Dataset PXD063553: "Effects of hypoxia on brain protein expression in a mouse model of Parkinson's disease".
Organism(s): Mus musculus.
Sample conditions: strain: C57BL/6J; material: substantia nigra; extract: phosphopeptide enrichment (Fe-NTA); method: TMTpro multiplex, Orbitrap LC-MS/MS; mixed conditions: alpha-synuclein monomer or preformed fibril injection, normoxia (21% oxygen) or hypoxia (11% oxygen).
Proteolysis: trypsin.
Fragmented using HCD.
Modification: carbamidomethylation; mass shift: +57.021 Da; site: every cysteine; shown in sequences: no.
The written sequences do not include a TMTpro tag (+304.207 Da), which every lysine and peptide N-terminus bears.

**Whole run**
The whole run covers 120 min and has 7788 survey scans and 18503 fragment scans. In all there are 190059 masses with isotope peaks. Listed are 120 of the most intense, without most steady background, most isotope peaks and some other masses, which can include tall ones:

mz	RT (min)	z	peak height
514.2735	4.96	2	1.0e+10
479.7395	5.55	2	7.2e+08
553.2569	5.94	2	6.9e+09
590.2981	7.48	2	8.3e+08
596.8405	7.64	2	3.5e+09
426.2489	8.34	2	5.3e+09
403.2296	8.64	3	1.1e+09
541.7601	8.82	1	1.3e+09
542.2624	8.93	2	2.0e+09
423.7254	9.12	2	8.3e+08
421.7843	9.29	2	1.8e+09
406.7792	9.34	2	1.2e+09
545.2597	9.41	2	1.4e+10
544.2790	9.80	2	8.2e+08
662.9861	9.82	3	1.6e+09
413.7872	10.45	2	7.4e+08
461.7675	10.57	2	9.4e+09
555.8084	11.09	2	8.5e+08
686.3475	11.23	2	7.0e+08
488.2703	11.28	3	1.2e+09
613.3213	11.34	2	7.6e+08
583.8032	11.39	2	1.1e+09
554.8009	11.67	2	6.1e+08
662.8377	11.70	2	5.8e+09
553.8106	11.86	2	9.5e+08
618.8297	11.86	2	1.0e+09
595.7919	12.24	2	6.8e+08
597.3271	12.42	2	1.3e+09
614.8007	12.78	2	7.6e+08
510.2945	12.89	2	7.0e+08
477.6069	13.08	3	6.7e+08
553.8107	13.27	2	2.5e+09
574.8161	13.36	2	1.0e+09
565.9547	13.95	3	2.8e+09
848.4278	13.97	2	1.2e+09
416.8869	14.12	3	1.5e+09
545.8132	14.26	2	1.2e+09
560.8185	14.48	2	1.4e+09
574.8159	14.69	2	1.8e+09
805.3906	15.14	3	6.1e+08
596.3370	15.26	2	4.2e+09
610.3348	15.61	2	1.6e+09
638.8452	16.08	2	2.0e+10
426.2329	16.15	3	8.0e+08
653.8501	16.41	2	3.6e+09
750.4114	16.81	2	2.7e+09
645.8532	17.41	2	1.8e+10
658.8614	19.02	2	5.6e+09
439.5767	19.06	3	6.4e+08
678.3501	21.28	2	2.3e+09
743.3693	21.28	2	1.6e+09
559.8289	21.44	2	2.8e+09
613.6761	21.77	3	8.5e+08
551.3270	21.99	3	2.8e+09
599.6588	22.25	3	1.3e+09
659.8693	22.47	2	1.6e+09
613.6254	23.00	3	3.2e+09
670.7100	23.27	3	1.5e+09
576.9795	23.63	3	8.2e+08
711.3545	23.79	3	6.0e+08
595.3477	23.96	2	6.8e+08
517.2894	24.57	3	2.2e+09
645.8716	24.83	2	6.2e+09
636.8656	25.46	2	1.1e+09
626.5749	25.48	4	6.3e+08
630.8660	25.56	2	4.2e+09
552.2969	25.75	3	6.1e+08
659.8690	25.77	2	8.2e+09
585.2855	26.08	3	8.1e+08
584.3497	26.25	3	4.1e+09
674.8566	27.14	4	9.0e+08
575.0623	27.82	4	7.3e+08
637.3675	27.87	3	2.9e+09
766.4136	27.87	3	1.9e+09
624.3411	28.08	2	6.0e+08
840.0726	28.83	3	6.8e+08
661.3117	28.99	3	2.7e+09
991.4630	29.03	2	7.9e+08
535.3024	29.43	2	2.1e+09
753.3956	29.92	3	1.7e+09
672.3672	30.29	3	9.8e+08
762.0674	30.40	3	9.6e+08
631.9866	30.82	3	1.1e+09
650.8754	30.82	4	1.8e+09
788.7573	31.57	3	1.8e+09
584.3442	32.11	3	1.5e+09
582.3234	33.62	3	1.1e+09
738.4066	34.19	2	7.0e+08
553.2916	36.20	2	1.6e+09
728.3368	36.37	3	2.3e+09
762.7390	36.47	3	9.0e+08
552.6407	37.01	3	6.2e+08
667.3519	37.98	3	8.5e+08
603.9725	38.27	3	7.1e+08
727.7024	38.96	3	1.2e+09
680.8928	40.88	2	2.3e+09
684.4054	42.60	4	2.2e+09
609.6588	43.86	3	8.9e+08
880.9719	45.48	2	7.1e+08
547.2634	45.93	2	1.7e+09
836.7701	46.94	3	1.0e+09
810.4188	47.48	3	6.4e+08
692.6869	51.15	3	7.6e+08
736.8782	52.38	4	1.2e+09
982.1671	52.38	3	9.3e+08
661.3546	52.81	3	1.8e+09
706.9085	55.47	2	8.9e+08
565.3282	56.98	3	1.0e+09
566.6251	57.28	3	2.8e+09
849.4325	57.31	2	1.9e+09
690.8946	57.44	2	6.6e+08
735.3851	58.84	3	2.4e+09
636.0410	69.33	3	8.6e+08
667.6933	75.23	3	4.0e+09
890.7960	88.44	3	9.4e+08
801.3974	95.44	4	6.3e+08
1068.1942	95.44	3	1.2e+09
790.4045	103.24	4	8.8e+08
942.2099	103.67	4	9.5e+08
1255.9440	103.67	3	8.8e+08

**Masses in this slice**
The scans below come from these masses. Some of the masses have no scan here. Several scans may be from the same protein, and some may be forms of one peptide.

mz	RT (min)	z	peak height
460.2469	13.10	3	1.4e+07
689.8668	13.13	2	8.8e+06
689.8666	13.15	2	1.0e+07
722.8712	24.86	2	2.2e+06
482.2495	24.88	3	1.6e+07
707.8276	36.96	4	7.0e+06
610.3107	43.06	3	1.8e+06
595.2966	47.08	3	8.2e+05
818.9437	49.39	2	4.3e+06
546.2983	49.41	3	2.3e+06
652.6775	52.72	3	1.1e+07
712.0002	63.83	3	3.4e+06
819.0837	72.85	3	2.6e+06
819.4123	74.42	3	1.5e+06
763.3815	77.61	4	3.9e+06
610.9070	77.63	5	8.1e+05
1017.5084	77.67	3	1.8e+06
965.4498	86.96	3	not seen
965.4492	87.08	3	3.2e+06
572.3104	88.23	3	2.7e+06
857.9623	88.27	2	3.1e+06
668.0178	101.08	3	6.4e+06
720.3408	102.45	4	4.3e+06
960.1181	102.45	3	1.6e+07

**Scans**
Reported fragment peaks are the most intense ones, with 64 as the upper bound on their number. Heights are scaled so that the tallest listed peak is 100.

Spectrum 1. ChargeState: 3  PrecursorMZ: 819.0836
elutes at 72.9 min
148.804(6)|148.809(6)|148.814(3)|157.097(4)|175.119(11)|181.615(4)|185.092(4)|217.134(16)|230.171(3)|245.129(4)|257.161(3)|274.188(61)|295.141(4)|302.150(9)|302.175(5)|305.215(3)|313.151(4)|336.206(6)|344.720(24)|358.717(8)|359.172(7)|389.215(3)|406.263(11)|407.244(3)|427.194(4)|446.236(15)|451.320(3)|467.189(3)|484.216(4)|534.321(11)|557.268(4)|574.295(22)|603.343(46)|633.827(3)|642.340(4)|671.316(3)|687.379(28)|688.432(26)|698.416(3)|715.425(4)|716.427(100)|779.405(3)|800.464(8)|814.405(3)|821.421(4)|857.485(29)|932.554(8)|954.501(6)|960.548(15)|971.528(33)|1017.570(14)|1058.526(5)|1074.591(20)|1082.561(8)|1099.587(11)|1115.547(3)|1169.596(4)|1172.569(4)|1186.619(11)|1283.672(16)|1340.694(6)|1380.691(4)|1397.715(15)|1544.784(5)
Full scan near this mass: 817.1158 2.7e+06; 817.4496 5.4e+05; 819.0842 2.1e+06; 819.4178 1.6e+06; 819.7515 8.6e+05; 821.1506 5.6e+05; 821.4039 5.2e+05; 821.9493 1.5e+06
Fragment ions: 175.119: y1, 274.188: y2, 389.215: y3, 446.236: y4, 574.295: y5, 687.379: y6, 800.464: y7, 857.485: y8, 971.528: y9, 1099.587: y10, 1186.619: y11, 1283.672: y12, 642.340: y12^2, 1340.694: y13, 1397.715: y14, 1544.784: y15, 821.421: y16^2, 406.263: b1, 534.321: b2, 814.405: b4, 1058.526: b6, 1115.547: b7, 1172.569: b8, 257.161: y2-17, 557.268: y5-17, 954.501: y9-17, 1082.561: y10-17, 1169.596: y11-17, 633.827: y12-17^2, 1380.691: y14-17, 603.343: b3-98, 716.427: b4-98, 960.548: b6-98, 1017.570: b7-98, 1074.591: b8-98, 157.097: internal PS-28, 185.092: internal PS, 217.134: internal PF-28, 245.129: internal PF, 295.141: internal PSQ-18, 302.150: internal PFG, 313.151: internal PSQ, 359.172: internal PFGG, 427.194: internal PSQN, 484.216: internal PSQNG, 305.215: whole tag
Peptide call: TQS[Phospho]LPFGGPSQNGLLQGDVR [high]

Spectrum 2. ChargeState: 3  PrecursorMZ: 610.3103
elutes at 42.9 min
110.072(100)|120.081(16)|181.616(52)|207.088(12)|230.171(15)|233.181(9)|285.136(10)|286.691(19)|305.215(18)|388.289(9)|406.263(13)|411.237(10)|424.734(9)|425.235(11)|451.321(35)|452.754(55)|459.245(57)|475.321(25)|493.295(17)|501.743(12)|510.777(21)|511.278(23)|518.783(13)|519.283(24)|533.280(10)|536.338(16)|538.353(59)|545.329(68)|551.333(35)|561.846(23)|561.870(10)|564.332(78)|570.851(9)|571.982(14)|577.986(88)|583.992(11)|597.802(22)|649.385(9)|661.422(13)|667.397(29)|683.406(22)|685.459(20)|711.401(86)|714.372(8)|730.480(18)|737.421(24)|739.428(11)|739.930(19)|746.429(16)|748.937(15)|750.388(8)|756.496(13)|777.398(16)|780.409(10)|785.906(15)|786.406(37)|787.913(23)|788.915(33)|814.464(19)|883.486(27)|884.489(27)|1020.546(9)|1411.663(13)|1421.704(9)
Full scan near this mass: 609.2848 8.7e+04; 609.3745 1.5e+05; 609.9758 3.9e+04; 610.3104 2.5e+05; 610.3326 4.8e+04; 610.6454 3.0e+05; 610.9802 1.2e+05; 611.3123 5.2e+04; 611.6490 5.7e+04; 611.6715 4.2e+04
Fragment ions: 451.321: y1, 538.353: y2, 667.397: y3, 814.464: y4, 406.263: b1, 493.295: b2, 564.332: b3, 711.401: b4, 424.734: b5^2, 649.385: y3-18, 883.486: y5-98, 1020.546: y6-98, 510.777: y6-98^2, 459.245: b6-98^2, 536.338: a3, 683.406: a4, 110.072: Imm-H, 120.081: Imm-F, 305.215: whole tag, 511.278: y6-98^2 iso1, 884.489: y5-98 iso1
Peptide call: TSAFHS[Phospho]FESK [high]

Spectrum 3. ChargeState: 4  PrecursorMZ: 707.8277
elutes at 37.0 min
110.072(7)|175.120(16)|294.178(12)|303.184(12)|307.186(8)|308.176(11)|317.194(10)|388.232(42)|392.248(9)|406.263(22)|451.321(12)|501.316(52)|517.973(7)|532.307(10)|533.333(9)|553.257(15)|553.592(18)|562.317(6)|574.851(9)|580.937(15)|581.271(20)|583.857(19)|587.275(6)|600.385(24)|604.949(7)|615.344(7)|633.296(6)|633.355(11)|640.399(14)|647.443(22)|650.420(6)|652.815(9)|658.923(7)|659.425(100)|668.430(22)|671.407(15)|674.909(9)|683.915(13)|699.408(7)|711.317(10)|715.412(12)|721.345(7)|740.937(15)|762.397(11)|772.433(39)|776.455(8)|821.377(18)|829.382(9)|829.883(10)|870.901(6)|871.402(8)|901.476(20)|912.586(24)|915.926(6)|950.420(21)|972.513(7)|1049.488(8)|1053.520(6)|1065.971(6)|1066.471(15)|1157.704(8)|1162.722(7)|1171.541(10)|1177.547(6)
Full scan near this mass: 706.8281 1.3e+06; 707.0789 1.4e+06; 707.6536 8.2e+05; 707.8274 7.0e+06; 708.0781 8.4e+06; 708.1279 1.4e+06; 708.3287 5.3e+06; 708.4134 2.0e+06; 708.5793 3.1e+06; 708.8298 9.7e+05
Fragment ions: 175.120: y1, 317.194: y3, 388.232: y4, 501.316: y5, 600.385: y6, 715.412: y7, 772.433: y8, 901.476: y9, 972.513: y10, 1049.488: y20^2, 392.248: b1, 532.307: b3-98, 633.355: b4-98, 762.397: b5-98, 1053.520: b8-98, 652.815: b10-98^2, 721.345: b11-98^2, 829.382: b13-98^2, 1065.971: b18-98^2, 110.072: Imm-H, 829.883: b13-98^2 iso1
Peptide call: SAS[Phospho]TESGFHNHTDTAEGDVLAAAR [medium]; alternatively SAST[Phospho]ESGFHNHTDTAEGDVLAAAR [very low]

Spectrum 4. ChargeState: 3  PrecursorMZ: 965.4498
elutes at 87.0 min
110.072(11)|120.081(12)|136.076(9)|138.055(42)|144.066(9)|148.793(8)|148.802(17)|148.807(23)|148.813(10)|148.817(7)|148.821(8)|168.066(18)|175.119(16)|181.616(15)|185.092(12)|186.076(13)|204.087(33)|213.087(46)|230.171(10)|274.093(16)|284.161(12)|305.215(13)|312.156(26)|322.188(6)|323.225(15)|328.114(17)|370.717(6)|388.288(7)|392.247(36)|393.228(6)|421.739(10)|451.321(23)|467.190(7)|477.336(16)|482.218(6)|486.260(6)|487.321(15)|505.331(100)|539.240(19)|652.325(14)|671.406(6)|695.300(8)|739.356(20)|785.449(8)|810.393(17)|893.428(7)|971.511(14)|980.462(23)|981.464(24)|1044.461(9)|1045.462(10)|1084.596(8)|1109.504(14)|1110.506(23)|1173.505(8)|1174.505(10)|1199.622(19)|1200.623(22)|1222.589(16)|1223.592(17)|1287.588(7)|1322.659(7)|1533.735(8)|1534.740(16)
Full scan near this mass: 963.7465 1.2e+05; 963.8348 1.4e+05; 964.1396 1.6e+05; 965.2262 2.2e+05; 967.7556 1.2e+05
Fragment ions: 175.119: y1, 322.188: y2, 482.218: y3, 539.240: y4, 652.325: y5, 739.356: y6, 810.393: y7, 1044.461: y9, 1173.505: y10, 392.247: b1, 505.331: b2, 893.428: y8-64, 980.462: y9-64, 1109.504: y10-64, 1222.589: y11-64, 1533.735: y14-64, 487.321: b2-18, 671.406: b4-98, 785.449: b5-98, 971.511: b7-98, 1084.596: b8-98, 1199.622: b9-98, 477.336: a2, 312.156: internal PDV, 328.114: internal DPD, 120.081: Imm-F, 305.215: whole tag, 981.464: y9-64 iso1, 1045.462: y9 iso1, 1174.505: y10 iso1, 1200.623: b9-98 iso1, 1223.592: y11-64 iso1
Peptide call: SLPS[Phospho]NGELDPDVLESM[Oxidation]ASLGCFR [high]

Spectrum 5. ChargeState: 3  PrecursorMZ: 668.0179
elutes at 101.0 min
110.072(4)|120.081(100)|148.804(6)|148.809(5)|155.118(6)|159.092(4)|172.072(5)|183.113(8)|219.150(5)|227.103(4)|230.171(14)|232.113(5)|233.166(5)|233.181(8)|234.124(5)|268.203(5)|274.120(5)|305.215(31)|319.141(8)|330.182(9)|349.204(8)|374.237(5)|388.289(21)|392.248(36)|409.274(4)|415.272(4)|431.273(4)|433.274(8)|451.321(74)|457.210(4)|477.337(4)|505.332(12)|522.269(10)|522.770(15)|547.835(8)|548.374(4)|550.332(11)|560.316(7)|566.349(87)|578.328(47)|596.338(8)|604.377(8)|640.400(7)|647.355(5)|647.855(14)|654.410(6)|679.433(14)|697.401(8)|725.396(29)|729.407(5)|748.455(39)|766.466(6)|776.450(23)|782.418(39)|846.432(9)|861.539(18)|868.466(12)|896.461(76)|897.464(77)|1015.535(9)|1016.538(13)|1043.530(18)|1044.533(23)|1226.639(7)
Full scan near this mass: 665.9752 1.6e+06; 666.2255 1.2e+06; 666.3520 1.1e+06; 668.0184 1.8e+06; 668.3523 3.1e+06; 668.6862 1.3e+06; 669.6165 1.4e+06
Fragment ions: 451.321: y1, 566.349: y2, 679.433: y3, 846.432: y4, 392.248: b1, 578.328: b2, 725.396: b3, 782.418: b4, 896.461: b5, 1043.530: b6, 748.455: y4-98, 861.539: y5-98, 431.273: y5-98^2, 560.316: b2-18, 550.332: a2, 697.401: a3, 868.466: a5, 1015.535: a6, 172.072: internal GN, 319.141: internal FGN, 120.081: Imm-F, 159.092: Imm-W, 305.215: whole tag, 897.464: b5 iso1, 1044.533: b6 iso1
Peptide call: SWFGNFIS[Phospho]LDK [high]

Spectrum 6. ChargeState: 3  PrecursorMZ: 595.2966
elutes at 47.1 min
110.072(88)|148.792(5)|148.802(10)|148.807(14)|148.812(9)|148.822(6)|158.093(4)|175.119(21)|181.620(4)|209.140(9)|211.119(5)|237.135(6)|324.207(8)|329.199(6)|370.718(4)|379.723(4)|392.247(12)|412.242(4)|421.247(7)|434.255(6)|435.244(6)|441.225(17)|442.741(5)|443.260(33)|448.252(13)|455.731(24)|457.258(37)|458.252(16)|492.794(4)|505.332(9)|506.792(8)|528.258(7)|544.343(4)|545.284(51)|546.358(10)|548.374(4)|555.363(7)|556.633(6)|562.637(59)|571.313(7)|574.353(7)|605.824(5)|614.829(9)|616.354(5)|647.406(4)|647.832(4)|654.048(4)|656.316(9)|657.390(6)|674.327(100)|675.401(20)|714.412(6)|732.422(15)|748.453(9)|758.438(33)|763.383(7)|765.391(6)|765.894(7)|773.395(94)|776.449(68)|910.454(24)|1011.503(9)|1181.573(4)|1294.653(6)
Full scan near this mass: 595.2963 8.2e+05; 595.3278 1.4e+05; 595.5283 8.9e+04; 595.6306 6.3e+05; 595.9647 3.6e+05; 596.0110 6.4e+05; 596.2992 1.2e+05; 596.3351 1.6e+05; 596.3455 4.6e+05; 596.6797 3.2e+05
Fragment ions: 175.119: y1, 458.252: y3, 545.284: y4, 674.327: y5, 773.395: y6, 910.454: y7, 455.731: y7^2, 392.247: b1, 505.332: b2, 158.093: y1-17, 441.225: y3-17, 528.258: y4-17, 656.316: y5-18, 1181.573: y10-98, 1294.653: y11-98, 647.832: y11-98^2, 574.353: b3-98, 675.401: b4-98, 776.449: b5-98, 457.258: b6-98^2, 506.792: b7-98^2, 571.313: b8-98^2, 614.829: b9-98^2, 562.637: precursor-98^3, 209.140: internal HV-28, 237.135: internal HV, 110.072: Imm-H
Peptide call: SLS[Phospho]TTHVESPWR [fairly high]; alternatively SLST[Phospho]THVESPWR [very low]

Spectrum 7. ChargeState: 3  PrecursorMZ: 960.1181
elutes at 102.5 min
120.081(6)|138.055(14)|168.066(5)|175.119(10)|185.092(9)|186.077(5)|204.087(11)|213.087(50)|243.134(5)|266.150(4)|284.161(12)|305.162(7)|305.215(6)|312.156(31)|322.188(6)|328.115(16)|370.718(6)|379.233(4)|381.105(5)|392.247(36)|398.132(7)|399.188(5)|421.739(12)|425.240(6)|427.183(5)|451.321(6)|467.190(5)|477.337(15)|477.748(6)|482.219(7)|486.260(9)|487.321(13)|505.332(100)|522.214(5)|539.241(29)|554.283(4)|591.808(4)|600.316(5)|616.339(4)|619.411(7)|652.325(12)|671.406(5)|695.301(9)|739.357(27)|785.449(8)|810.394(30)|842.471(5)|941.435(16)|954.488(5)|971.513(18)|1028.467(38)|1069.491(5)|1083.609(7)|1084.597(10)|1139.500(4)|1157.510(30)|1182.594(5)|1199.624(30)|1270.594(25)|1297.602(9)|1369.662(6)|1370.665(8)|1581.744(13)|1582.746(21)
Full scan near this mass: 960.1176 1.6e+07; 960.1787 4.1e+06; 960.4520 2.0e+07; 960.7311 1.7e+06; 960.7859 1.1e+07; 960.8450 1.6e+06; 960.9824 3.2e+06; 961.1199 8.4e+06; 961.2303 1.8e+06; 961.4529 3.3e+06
Against scan 4, the neutral mass is about 16.00 Da lighter. The peaks in common include scan 4's b2, y1, y2, y3, y4, y5, y6 and y7. Shifted by that mass: that scan's y9 to 1028.467, y10 to 1157.510.
Fragment ions: 175.119: y1, 322.188: y2, 482.219: y3, 539.241: y4, 652.325: y5, 739.357: y6, 810.394: y7, 941.435: y8, 1028.467: y9, 1157.510: y10, 1270.594: y11, 1369.662: y12, 1581.744: y14, 392.247: b1, 505.332: b2, 1069.491: b7, 1297.602: b9, 305.162: y2-17, 522.214: y4-17, 1139.500: y10-18, 487.321: b2-18, 671.406: b4-98, 785.449: b5-98, 842.471: b6-98, 971.513: b7-98, 1084.597: b8-98, 1199.624: b9-98, 477.337: a2, 185.092: internal DP-28, 213.087: internal DP, 243.134: internal EL, 312.156: internal PDV, 328.115: internal DPD, 425.240: internal PDVL, 427.183: internal DPDV, 554.283: internal PDVLE, 120.081: Imm-F, 305.215: whole tag, 1370.665: y12 iso1, 1582.746: y14 iso1
Peptide call: SLPS[Phospho]NGELDPDVLESMASLGCFR [high]

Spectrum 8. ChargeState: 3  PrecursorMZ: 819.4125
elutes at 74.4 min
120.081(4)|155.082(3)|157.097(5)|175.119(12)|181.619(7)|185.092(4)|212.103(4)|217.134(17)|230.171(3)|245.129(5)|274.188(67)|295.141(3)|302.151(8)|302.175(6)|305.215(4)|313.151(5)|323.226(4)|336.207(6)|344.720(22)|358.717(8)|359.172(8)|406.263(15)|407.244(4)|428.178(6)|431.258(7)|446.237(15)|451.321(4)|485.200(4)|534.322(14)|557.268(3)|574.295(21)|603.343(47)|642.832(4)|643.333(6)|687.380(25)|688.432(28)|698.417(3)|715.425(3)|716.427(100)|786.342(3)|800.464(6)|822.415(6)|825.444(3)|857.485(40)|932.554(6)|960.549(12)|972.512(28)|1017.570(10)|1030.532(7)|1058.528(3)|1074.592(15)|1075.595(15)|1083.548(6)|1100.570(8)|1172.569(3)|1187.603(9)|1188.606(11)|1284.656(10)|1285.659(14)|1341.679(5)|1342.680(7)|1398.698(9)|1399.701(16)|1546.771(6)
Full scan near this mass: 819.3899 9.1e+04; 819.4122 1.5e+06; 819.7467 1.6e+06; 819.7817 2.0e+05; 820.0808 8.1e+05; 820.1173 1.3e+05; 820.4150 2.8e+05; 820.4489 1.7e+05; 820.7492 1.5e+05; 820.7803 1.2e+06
Against scan 1, the neutral mass is about 0.99 Da heavier. Shared peaks include scan 1's b8, y1, y2, y4, y5, y6, y7 and y8. Shifted by that mass, divided by the ion's charge: that scan's y9 to 972.512, y10 to 1100.570, y11 to 1187.603, y12 to 1284.656, y12^2 to 642.832.
Fragment ions: 175.119: y1, 274.188: y2, 446.237: y4, 574.295: y5, 687.380: y6, 800.464: y7, 857.485: y8, 972.512: y9, 1100.570: y10, 1187.603: y11, 1284.656: y12, 642.832: y12^2, 1341.679: y13, 1398.698: y14, 406.263: b1, 534.322: b2, 1058.528: b6, 1172.569: b8, 557.268: y5-17, 1083.548: y10-17, 603.343: b3-98, 716.427: b4-98, 960.549: b6-98, 1017.570: b7-98, 1074.592: b8-98, 1030.532: a6, 155.082: internal GP, 157.097: internal PS-28, 185.092: internal PS, 212.103: internal GGP, 217.134: internal PF-28, 245.129: internal PF, 295.141: internal PSQ-18, 302.151: internal PFG, 313.151: internal PSQ, 359.172: internal PFGG, 428.178: internal PSQN[Deamidated], 485.200: internal PSQN[Deamidated]G, 120.081: Imm-F, 305.215: whole tag, 643.333: y12^2 iso1, 1075.595: b8-98 iso1, 1188.606: y11 iso1, 1285.659: y12 iso1, 1342.680: y13 iso1, 1399.701: y14 iso1
Peptide call: TQS[Phospho]LPFGGPSQN[Deamidated]GLLQGDVR [fairly high]

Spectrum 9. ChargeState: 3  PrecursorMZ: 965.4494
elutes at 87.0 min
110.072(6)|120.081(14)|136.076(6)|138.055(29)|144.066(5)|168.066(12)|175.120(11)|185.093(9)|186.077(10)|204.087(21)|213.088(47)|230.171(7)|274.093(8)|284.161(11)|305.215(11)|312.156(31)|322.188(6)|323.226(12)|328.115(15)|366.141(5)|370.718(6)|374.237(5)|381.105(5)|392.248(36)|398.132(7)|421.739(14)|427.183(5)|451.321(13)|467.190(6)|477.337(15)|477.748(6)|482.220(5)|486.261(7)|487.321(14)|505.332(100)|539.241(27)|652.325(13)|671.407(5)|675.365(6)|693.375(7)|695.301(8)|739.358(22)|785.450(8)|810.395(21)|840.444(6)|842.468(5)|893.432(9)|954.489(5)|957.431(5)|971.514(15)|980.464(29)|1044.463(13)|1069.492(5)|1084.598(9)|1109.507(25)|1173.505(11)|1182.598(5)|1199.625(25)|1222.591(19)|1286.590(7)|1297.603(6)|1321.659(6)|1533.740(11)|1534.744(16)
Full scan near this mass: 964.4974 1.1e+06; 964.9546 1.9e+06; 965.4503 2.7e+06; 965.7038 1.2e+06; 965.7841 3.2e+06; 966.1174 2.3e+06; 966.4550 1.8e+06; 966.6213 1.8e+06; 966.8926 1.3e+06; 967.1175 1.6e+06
Same precursor as scan 4 and at about the same time. Recurring here: that scan's y2, y3, y4, y5, y6, y7, y9 and y10.
Fragment ions: 175.120: y1, 322.188: y2, 482.220: y3, 539.241: y4, 652.325: y5, 739.358: y6, 810.395: y7, 957.431: y8, 1044.463: y9, 1173.505: y10, 1286.590: y11, 392.248: b1, 505.332: b2, 1069.492: b7, 1297.603: b9, 893.432: y8-64, 980.464: y9-64, 1109.507: y10-64, 1222.591: y11-64, 1321.659: y12-64, 1533.740: y14-64, 487.321: b2-18, 671.407: b4-98, 785.450: b5-98, 842.468: b6-98, 971.514: b7-98, 1084.598: b8-98, 1199.625: b9-98, 477.337: a2, 185.093: internal DP-28, 213.088: internal DP, 312.156: internal PDV, 328.115: internal DPD, 427.183: internal DPDV, 120.081: Imm-F, 305.215: whole tag, 1534.744: y14-64 iso1
Peptide call: SLPS[Phospho]NGELDPDVLESM[Oxidation]ASLGCFR [high]

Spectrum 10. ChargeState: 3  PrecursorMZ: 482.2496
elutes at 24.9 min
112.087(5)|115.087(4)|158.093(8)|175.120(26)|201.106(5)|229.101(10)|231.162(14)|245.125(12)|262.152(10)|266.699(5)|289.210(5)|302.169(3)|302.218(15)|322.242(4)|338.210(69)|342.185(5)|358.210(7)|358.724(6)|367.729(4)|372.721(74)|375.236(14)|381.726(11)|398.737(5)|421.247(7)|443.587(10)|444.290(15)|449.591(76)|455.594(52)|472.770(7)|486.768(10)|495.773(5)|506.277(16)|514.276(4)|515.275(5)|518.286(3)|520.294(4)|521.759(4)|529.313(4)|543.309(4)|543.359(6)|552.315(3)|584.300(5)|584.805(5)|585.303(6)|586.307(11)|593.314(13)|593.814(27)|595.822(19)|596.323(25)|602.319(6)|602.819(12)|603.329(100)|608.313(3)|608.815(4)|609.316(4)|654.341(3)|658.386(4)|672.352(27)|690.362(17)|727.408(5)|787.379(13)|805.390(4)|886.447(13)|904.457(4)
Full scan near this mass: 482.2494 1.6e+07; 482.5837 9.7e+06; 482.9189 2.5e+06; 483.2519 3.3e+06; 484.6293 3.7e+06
Fragment ions: 175.120: y1, 262.152: y2, 375.236: y3, 506.277: y4, 603.329: y5, 302.169: y5^2, 231.162: b1^2, 338.210: b3^2, 158.093: y1-17, 245.125: y2-17, 358.210: y3-17, 586.307: y5-17, 672.352: y6-98, 787.379: y7-98, 886.447: y8-98, 543.359: b2-17, 658.386: b3-17, 372.721: b4-98^2, 421.247: b5-98^2, 486.768: b6-98^2, 543.309: b7-98^2, 449.591: precursor-98^3, 201.106: internal PM-28, 229.101: internal PM, 342.185: internal PML, 112.087: Imm-R-17
Peptide call: RVDS[Phospho]PMLSR [high]

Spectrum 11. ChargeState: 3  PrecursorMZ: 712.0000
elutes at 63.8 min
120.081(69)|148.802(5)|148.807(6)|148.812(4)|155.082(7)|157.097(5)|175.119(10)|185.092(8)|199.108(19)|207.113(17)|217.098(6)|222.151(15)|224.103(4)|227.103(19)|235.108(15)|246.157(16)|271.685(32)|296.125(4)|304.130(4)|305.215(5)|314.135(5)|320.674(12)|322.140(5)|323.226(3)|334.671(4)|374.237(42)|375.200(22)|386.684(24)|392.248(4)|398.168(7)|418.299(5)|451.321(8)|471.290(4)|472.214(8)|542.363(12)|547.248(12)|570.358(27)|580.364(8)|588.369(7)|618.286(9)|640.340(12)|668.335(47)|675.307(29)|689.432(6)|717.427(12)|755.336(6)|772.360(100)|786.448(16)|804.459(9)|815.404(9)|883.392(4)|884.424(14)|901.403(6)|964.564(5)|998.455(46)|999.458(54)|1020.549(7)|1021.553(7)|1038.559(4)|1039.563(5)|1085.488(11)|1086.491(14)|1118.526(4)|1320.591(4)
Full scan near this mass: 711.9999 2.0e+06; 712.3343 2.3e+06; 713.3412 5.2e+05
Fragment ions: 175.119: y1, 246.157: y2, 375.200: y3, 547.248: y5, 618.286: y6, 675.307: y7, 772.360: y8, 386.684: y8^2, 901.403: y9, 998.455: y10, 1085.488: y11, 472.214: b1, 668.335: b3, 815.404: b4, 755.336: y8-17, 883.392: y9-18, 471.290: b2-98, 570.358: b3-98, 717.427: b4-98, 804.459: b5-98, 884.424: b5-18, 1038.559: b7-98, 1118.526: b7-18, 640.340: a3, 155.082: internal PG, 157.097: internal SP-28, 185.092: internal SP, 199.108: internal PE-28, 207.113: internal FS-28, 217.098: internal FS-18, 227.103: internal PE, 235.108: internal FS, 296.125: internal SPE-18, 304.130: internal SFS-18, 314.135: internal SPE, 322.140: internal SFS, 398.168: internal PGAGD, 120.081: Imm-F, 305.215: whole tag, 999.458: y10 iso1, 1086.491: y11 iso1
Peptide call: S[Phospho]PVFSFSPEPGAGDEAR [high]

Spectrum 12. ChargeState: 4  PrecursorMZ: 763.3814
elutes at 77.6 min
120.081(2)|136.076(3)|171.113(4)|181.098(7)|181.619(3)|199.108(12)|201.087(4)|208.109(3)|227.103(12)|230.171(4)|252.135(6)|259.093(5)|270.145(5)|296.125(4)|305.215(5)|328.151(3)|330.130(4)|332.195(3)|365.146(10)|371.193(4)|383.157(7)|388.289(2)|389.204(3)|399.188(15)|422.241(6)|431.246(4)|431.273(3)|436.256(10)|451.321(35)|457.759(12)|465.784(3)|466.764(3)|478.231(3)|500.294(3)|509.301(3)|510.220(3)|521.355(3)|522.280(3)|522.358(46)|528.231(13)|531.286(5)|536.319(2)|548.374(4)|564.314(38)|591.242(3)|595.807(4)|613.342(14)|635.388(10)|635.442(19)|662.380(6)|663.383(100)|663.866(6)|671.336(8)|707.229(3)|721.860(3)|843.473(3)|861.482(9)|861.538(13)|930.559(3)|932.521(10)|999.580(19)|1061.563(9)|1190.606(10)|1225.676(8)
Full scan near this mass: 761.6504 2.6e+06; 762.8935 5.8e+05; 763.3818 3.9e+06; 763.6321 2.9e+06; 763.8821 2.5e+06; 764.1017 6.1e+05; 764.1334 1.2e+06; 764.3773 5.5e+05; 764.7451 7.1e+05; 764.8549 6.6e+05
Fragment ions: 451.321: y1, 522.358: y2, 635.442: y3, 861.538: y5, 431.273: y5^2, 671.336: y9^2, 721.860: y10^2, 436.256: b1, 564.314: b2, 663.383: b3, 861.482: b5, 932.521: b6, 1061.563: b7, 1190.606: b8, 930.559: y6-98, 465.784: y6-98^2, 509.301: y7-98^2, 843.473: b5-18, 536.319: a2, 635.388: a3, 171.113: internal PT-28, 181.098: internal PT-18, 199.108: internal PT, 201.087: internal AE, 227.103: internal PE, 252.135: internal PTA-18, 259.093: internal EE, 270.145: internal PTA, 328.151: internal TPE, 330.130: internal AEE, 389.204: internal SSLT, 399.188: internal PTAE, 528.231: internal PTAEE, 707.229: internal PESS[Phospho]PE, 305.215: whole tag
Peptide call: MQVPTAEEMSSLTPESS[Phospho]PELAK [high]

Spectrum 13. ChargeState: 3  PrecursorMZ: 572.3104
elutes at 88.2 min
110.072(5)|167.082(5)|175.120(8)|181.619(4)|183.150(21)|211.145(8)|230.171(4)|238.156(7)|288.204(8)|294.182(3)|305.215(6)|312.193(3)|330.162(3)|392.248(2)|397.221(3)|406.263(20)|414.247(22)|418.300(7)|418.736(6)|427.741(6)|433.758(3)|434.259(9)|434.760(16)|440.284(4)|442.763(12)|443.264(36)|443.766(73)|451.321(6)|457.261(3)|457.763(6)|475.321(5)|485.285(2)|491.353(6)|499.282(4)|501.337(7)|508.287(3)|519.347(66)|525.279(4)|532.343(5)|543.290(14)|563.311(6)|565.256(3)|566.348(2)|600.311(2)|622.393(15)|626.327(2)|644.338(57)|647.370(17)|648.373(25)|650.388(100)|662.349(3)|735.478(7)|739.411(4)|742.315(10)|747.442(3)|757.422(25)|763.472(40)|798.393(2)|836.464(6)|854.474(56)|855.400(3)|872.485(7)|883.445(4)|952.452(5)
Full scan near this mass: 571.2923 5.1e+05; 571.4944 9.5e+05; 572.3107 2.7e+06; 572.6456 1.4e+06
Fragment ions: 175.120: y1, 288.204: y2, 742.315: y6, 855.400: y7, 952.452: y8, 406.263: b1, 519.347: b2, 650.388: b3, 763.472: b4, 414.247: y4-98, 543.290: y5-98, 644.338: y6-98, 757.422: y7-98, 854.474: y8-98, 427.741: y8-98^2, 501.337: b2-18, 491.353: a2, 622.393: a3, 735.478: a4, 183.150: internal LP-28, 211.145: internal LP, 294.182: internal PLT-18, 312.193: internal PLT, 305.215: whole tag
Peptide call: TLMLPLTEGS[Phospho]LR [high]

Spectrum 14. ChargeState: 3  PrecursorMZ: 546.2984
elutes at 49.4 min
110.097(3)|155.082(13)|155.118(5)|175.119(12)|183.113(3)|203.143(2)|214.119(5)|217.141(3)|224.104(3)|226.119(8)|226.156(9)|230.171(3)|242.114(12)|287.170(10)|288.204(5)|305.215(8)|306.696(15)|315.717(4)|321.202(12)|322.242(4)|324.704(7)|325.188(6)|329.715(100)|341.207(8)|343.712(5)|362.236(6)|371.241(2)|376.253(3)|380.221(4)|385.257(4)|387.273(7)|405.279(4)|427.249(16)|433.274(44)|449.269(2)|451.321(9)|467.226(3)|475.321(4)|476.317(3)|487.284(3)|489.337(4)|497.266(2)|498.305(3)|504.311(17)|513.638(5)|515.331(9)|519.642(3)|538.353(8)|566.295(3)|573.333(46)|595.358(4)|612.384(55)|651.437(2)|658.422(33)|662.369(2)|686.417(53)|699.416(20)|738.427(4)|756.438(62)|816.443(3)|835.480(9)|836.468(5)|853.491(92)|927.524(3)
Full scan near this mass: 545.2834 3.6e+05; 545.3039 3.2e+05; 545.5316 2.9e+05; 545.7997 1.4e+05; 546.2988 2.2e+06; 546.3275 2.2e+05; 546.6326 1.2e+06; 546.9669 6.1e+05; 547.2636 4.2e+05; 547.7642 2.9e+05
Fragment ions: 175.119: y1, 288.204: y2, 387.273: y3, 515.331: y4, 612.384: y5, 306.696: y5^2, 699.416: y6, 756.438: y7, 853.491: y8, 427.249: y8^2, 433.274: b1, 504.311: b2, 498.305: y4-17, 595.358: y5-17, 341.207: y6-18^2, 738.427: y7-18, 835.480: y8-18, 836.468: y8-17, 487.284: b2-17, 573.333: b3-98, 686.417: b4-98, 927.524: b7-98, 405.279: a1, 476.317: a2, 513.638: precursor-98^3, 155.082: internal PG, 224.104: internal PGS-18, 226.119: internal PQ, 242.114: internal PGS, 325.188: internal PQV, 467.226: internal PGSPQ, 566.295: internal PGSPQV, 305.215: whole tag
Peptide call: QAS[Phospho]LPGSPQVLR [high]

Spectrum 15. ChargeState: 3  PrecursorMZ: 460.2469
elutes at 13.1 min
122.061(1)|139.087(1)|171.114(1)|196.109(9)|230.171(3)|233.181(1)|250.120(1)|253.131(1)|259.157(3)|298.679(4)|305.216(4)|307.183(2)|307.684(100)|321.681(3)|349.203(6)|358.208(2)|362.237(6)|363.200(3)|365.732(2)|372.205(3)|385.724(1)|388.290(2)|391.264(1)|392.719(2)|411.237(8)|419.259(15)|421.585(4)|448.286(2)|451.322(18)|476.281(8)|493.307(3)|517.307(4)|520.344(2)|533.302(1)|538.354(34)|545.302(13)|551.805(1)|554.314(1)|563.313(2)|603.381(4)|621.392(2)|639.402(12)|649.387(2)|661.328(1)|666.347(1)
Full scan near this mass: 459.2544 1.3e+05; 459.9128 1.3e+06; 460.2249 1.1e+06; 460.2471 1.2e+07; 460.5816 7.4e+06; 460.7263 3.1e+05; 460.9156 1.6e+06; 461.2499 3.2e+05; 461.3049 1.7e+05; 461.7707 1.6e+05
Fragment ions: 451.322: y1, 538.354: y2, 639.402: y3, 362.237: b1, 419.259: b2, 476.281: b3, 520.344: y2-18, 621.392: y3-18, 545.302: b4-98, 391.264: a2, 448.286: a3, 305.216: whole tag
Peptide call: GGGS[Phospho]PTSK [fairly high]; alternatively GGGSPT[Phospho]SK [very low]

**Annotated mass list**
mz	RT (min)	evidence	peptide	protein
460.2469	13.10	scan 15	GGGS[Phospho]PTSK (site uncertain)	Brsk1
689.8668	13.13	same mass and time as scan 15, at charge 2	GGGS[Phospho]PTSK (site uncertain)	Brsk1
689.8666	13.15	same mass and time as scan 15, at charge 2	GGGS[Phospho]PTSK (site uncertain)	Brsk1
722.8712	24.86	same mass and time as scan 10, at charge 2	RVDS[Phospho]PMLSR	Brsk1
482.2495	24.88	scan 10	RVDS[Phospho]PMLSR	Brsk1
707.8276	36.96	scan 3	SAS[Phospho]TESGFHNHTDTAEGDVLAAAR (site uncertain)	Apba1
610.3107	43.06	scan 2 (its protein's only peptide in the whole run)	TSAFHS[Phospho]FESK	Trpm3 (rests on one peptide)
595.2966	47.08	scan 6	SLS[Phospho]TTHVESPWR (site uncertain)	Pdzd2
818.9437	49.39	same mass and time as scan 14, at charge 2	QAS[Phospho]LPGSPQVLR	Pdzd2
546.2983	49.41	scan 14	QAS[Phospho]LPGSPQVLR	Pdzd2
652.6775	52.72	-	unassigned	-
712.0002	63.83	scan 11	S[Phospho]PVFSFSPEPGAGDEAR	Brsk1
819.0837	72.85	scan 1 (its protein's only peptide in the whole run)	TQS[Phospho]LPFGGPSQNGLLQGDVR	Adgra1 (rests on one peptide)
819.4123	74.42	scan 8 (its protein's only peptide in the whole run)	TQS[Phospho]LPFGGPSQN[Deamidated]GLLQGDVR	Adgra1 (rests on one peptide)
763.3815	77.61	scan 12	MQVPTAEEMSSLTPESS[Phospho]PELAK	Brsk1
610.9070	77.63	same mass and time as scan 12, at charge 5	MQVPTAEEMSSLTPESS[Phospho]PELAK	Brsk1
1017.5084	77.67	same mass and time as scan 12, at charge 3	MQVPTAEEMSSLTPESS[Phospho]PELAK	Brsk1
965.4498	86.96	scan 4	SLPS[Phospho]NGELDPDVLESM[Oxidation]ASLGCFR	Brsk1
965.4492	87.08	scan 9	SLPS[Phospho]NGELDPDVLESM[Oxidation]ASLGCFR	Brsk1
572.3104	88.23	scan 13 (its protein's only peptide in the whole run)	TLMLPLTEGS[Phospho]LR	Miga2 (rests on one peptide)
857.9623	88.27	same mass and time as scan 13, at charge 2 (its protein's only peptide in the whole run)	TLMLPLTEGS[Phospho]LR	Miga2 (rests on one peptide)
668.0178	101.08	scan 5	SWFGNFIS[Phospho]LDK	Brsk1
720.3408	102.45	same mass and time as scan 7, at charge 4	SLPS[Phospho]NGELDPDVLESMASLGCFR	Brsk1
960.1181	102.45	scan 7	SLPS[Phospho]NGELDPDVLESMASLGCFR	Brsk1

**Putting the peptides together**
- Scans 4, 5, 7, 9, 10, 11, 12 and 15: 6 peptides of Serine/threonine-protein kinase BRSK1 (Brsk1, Q5RJI5). These scans cover residues 308-330, 381-389, 450-474, 571-592 and 594-604 of its 778 residues.
- Scans 6 and 14: 2 peptides of PDZ domain-containing protein 2 (Pdzd2, E9Q1M1). These scans cover residues 568-579 and 945-956 of its 2796 residues.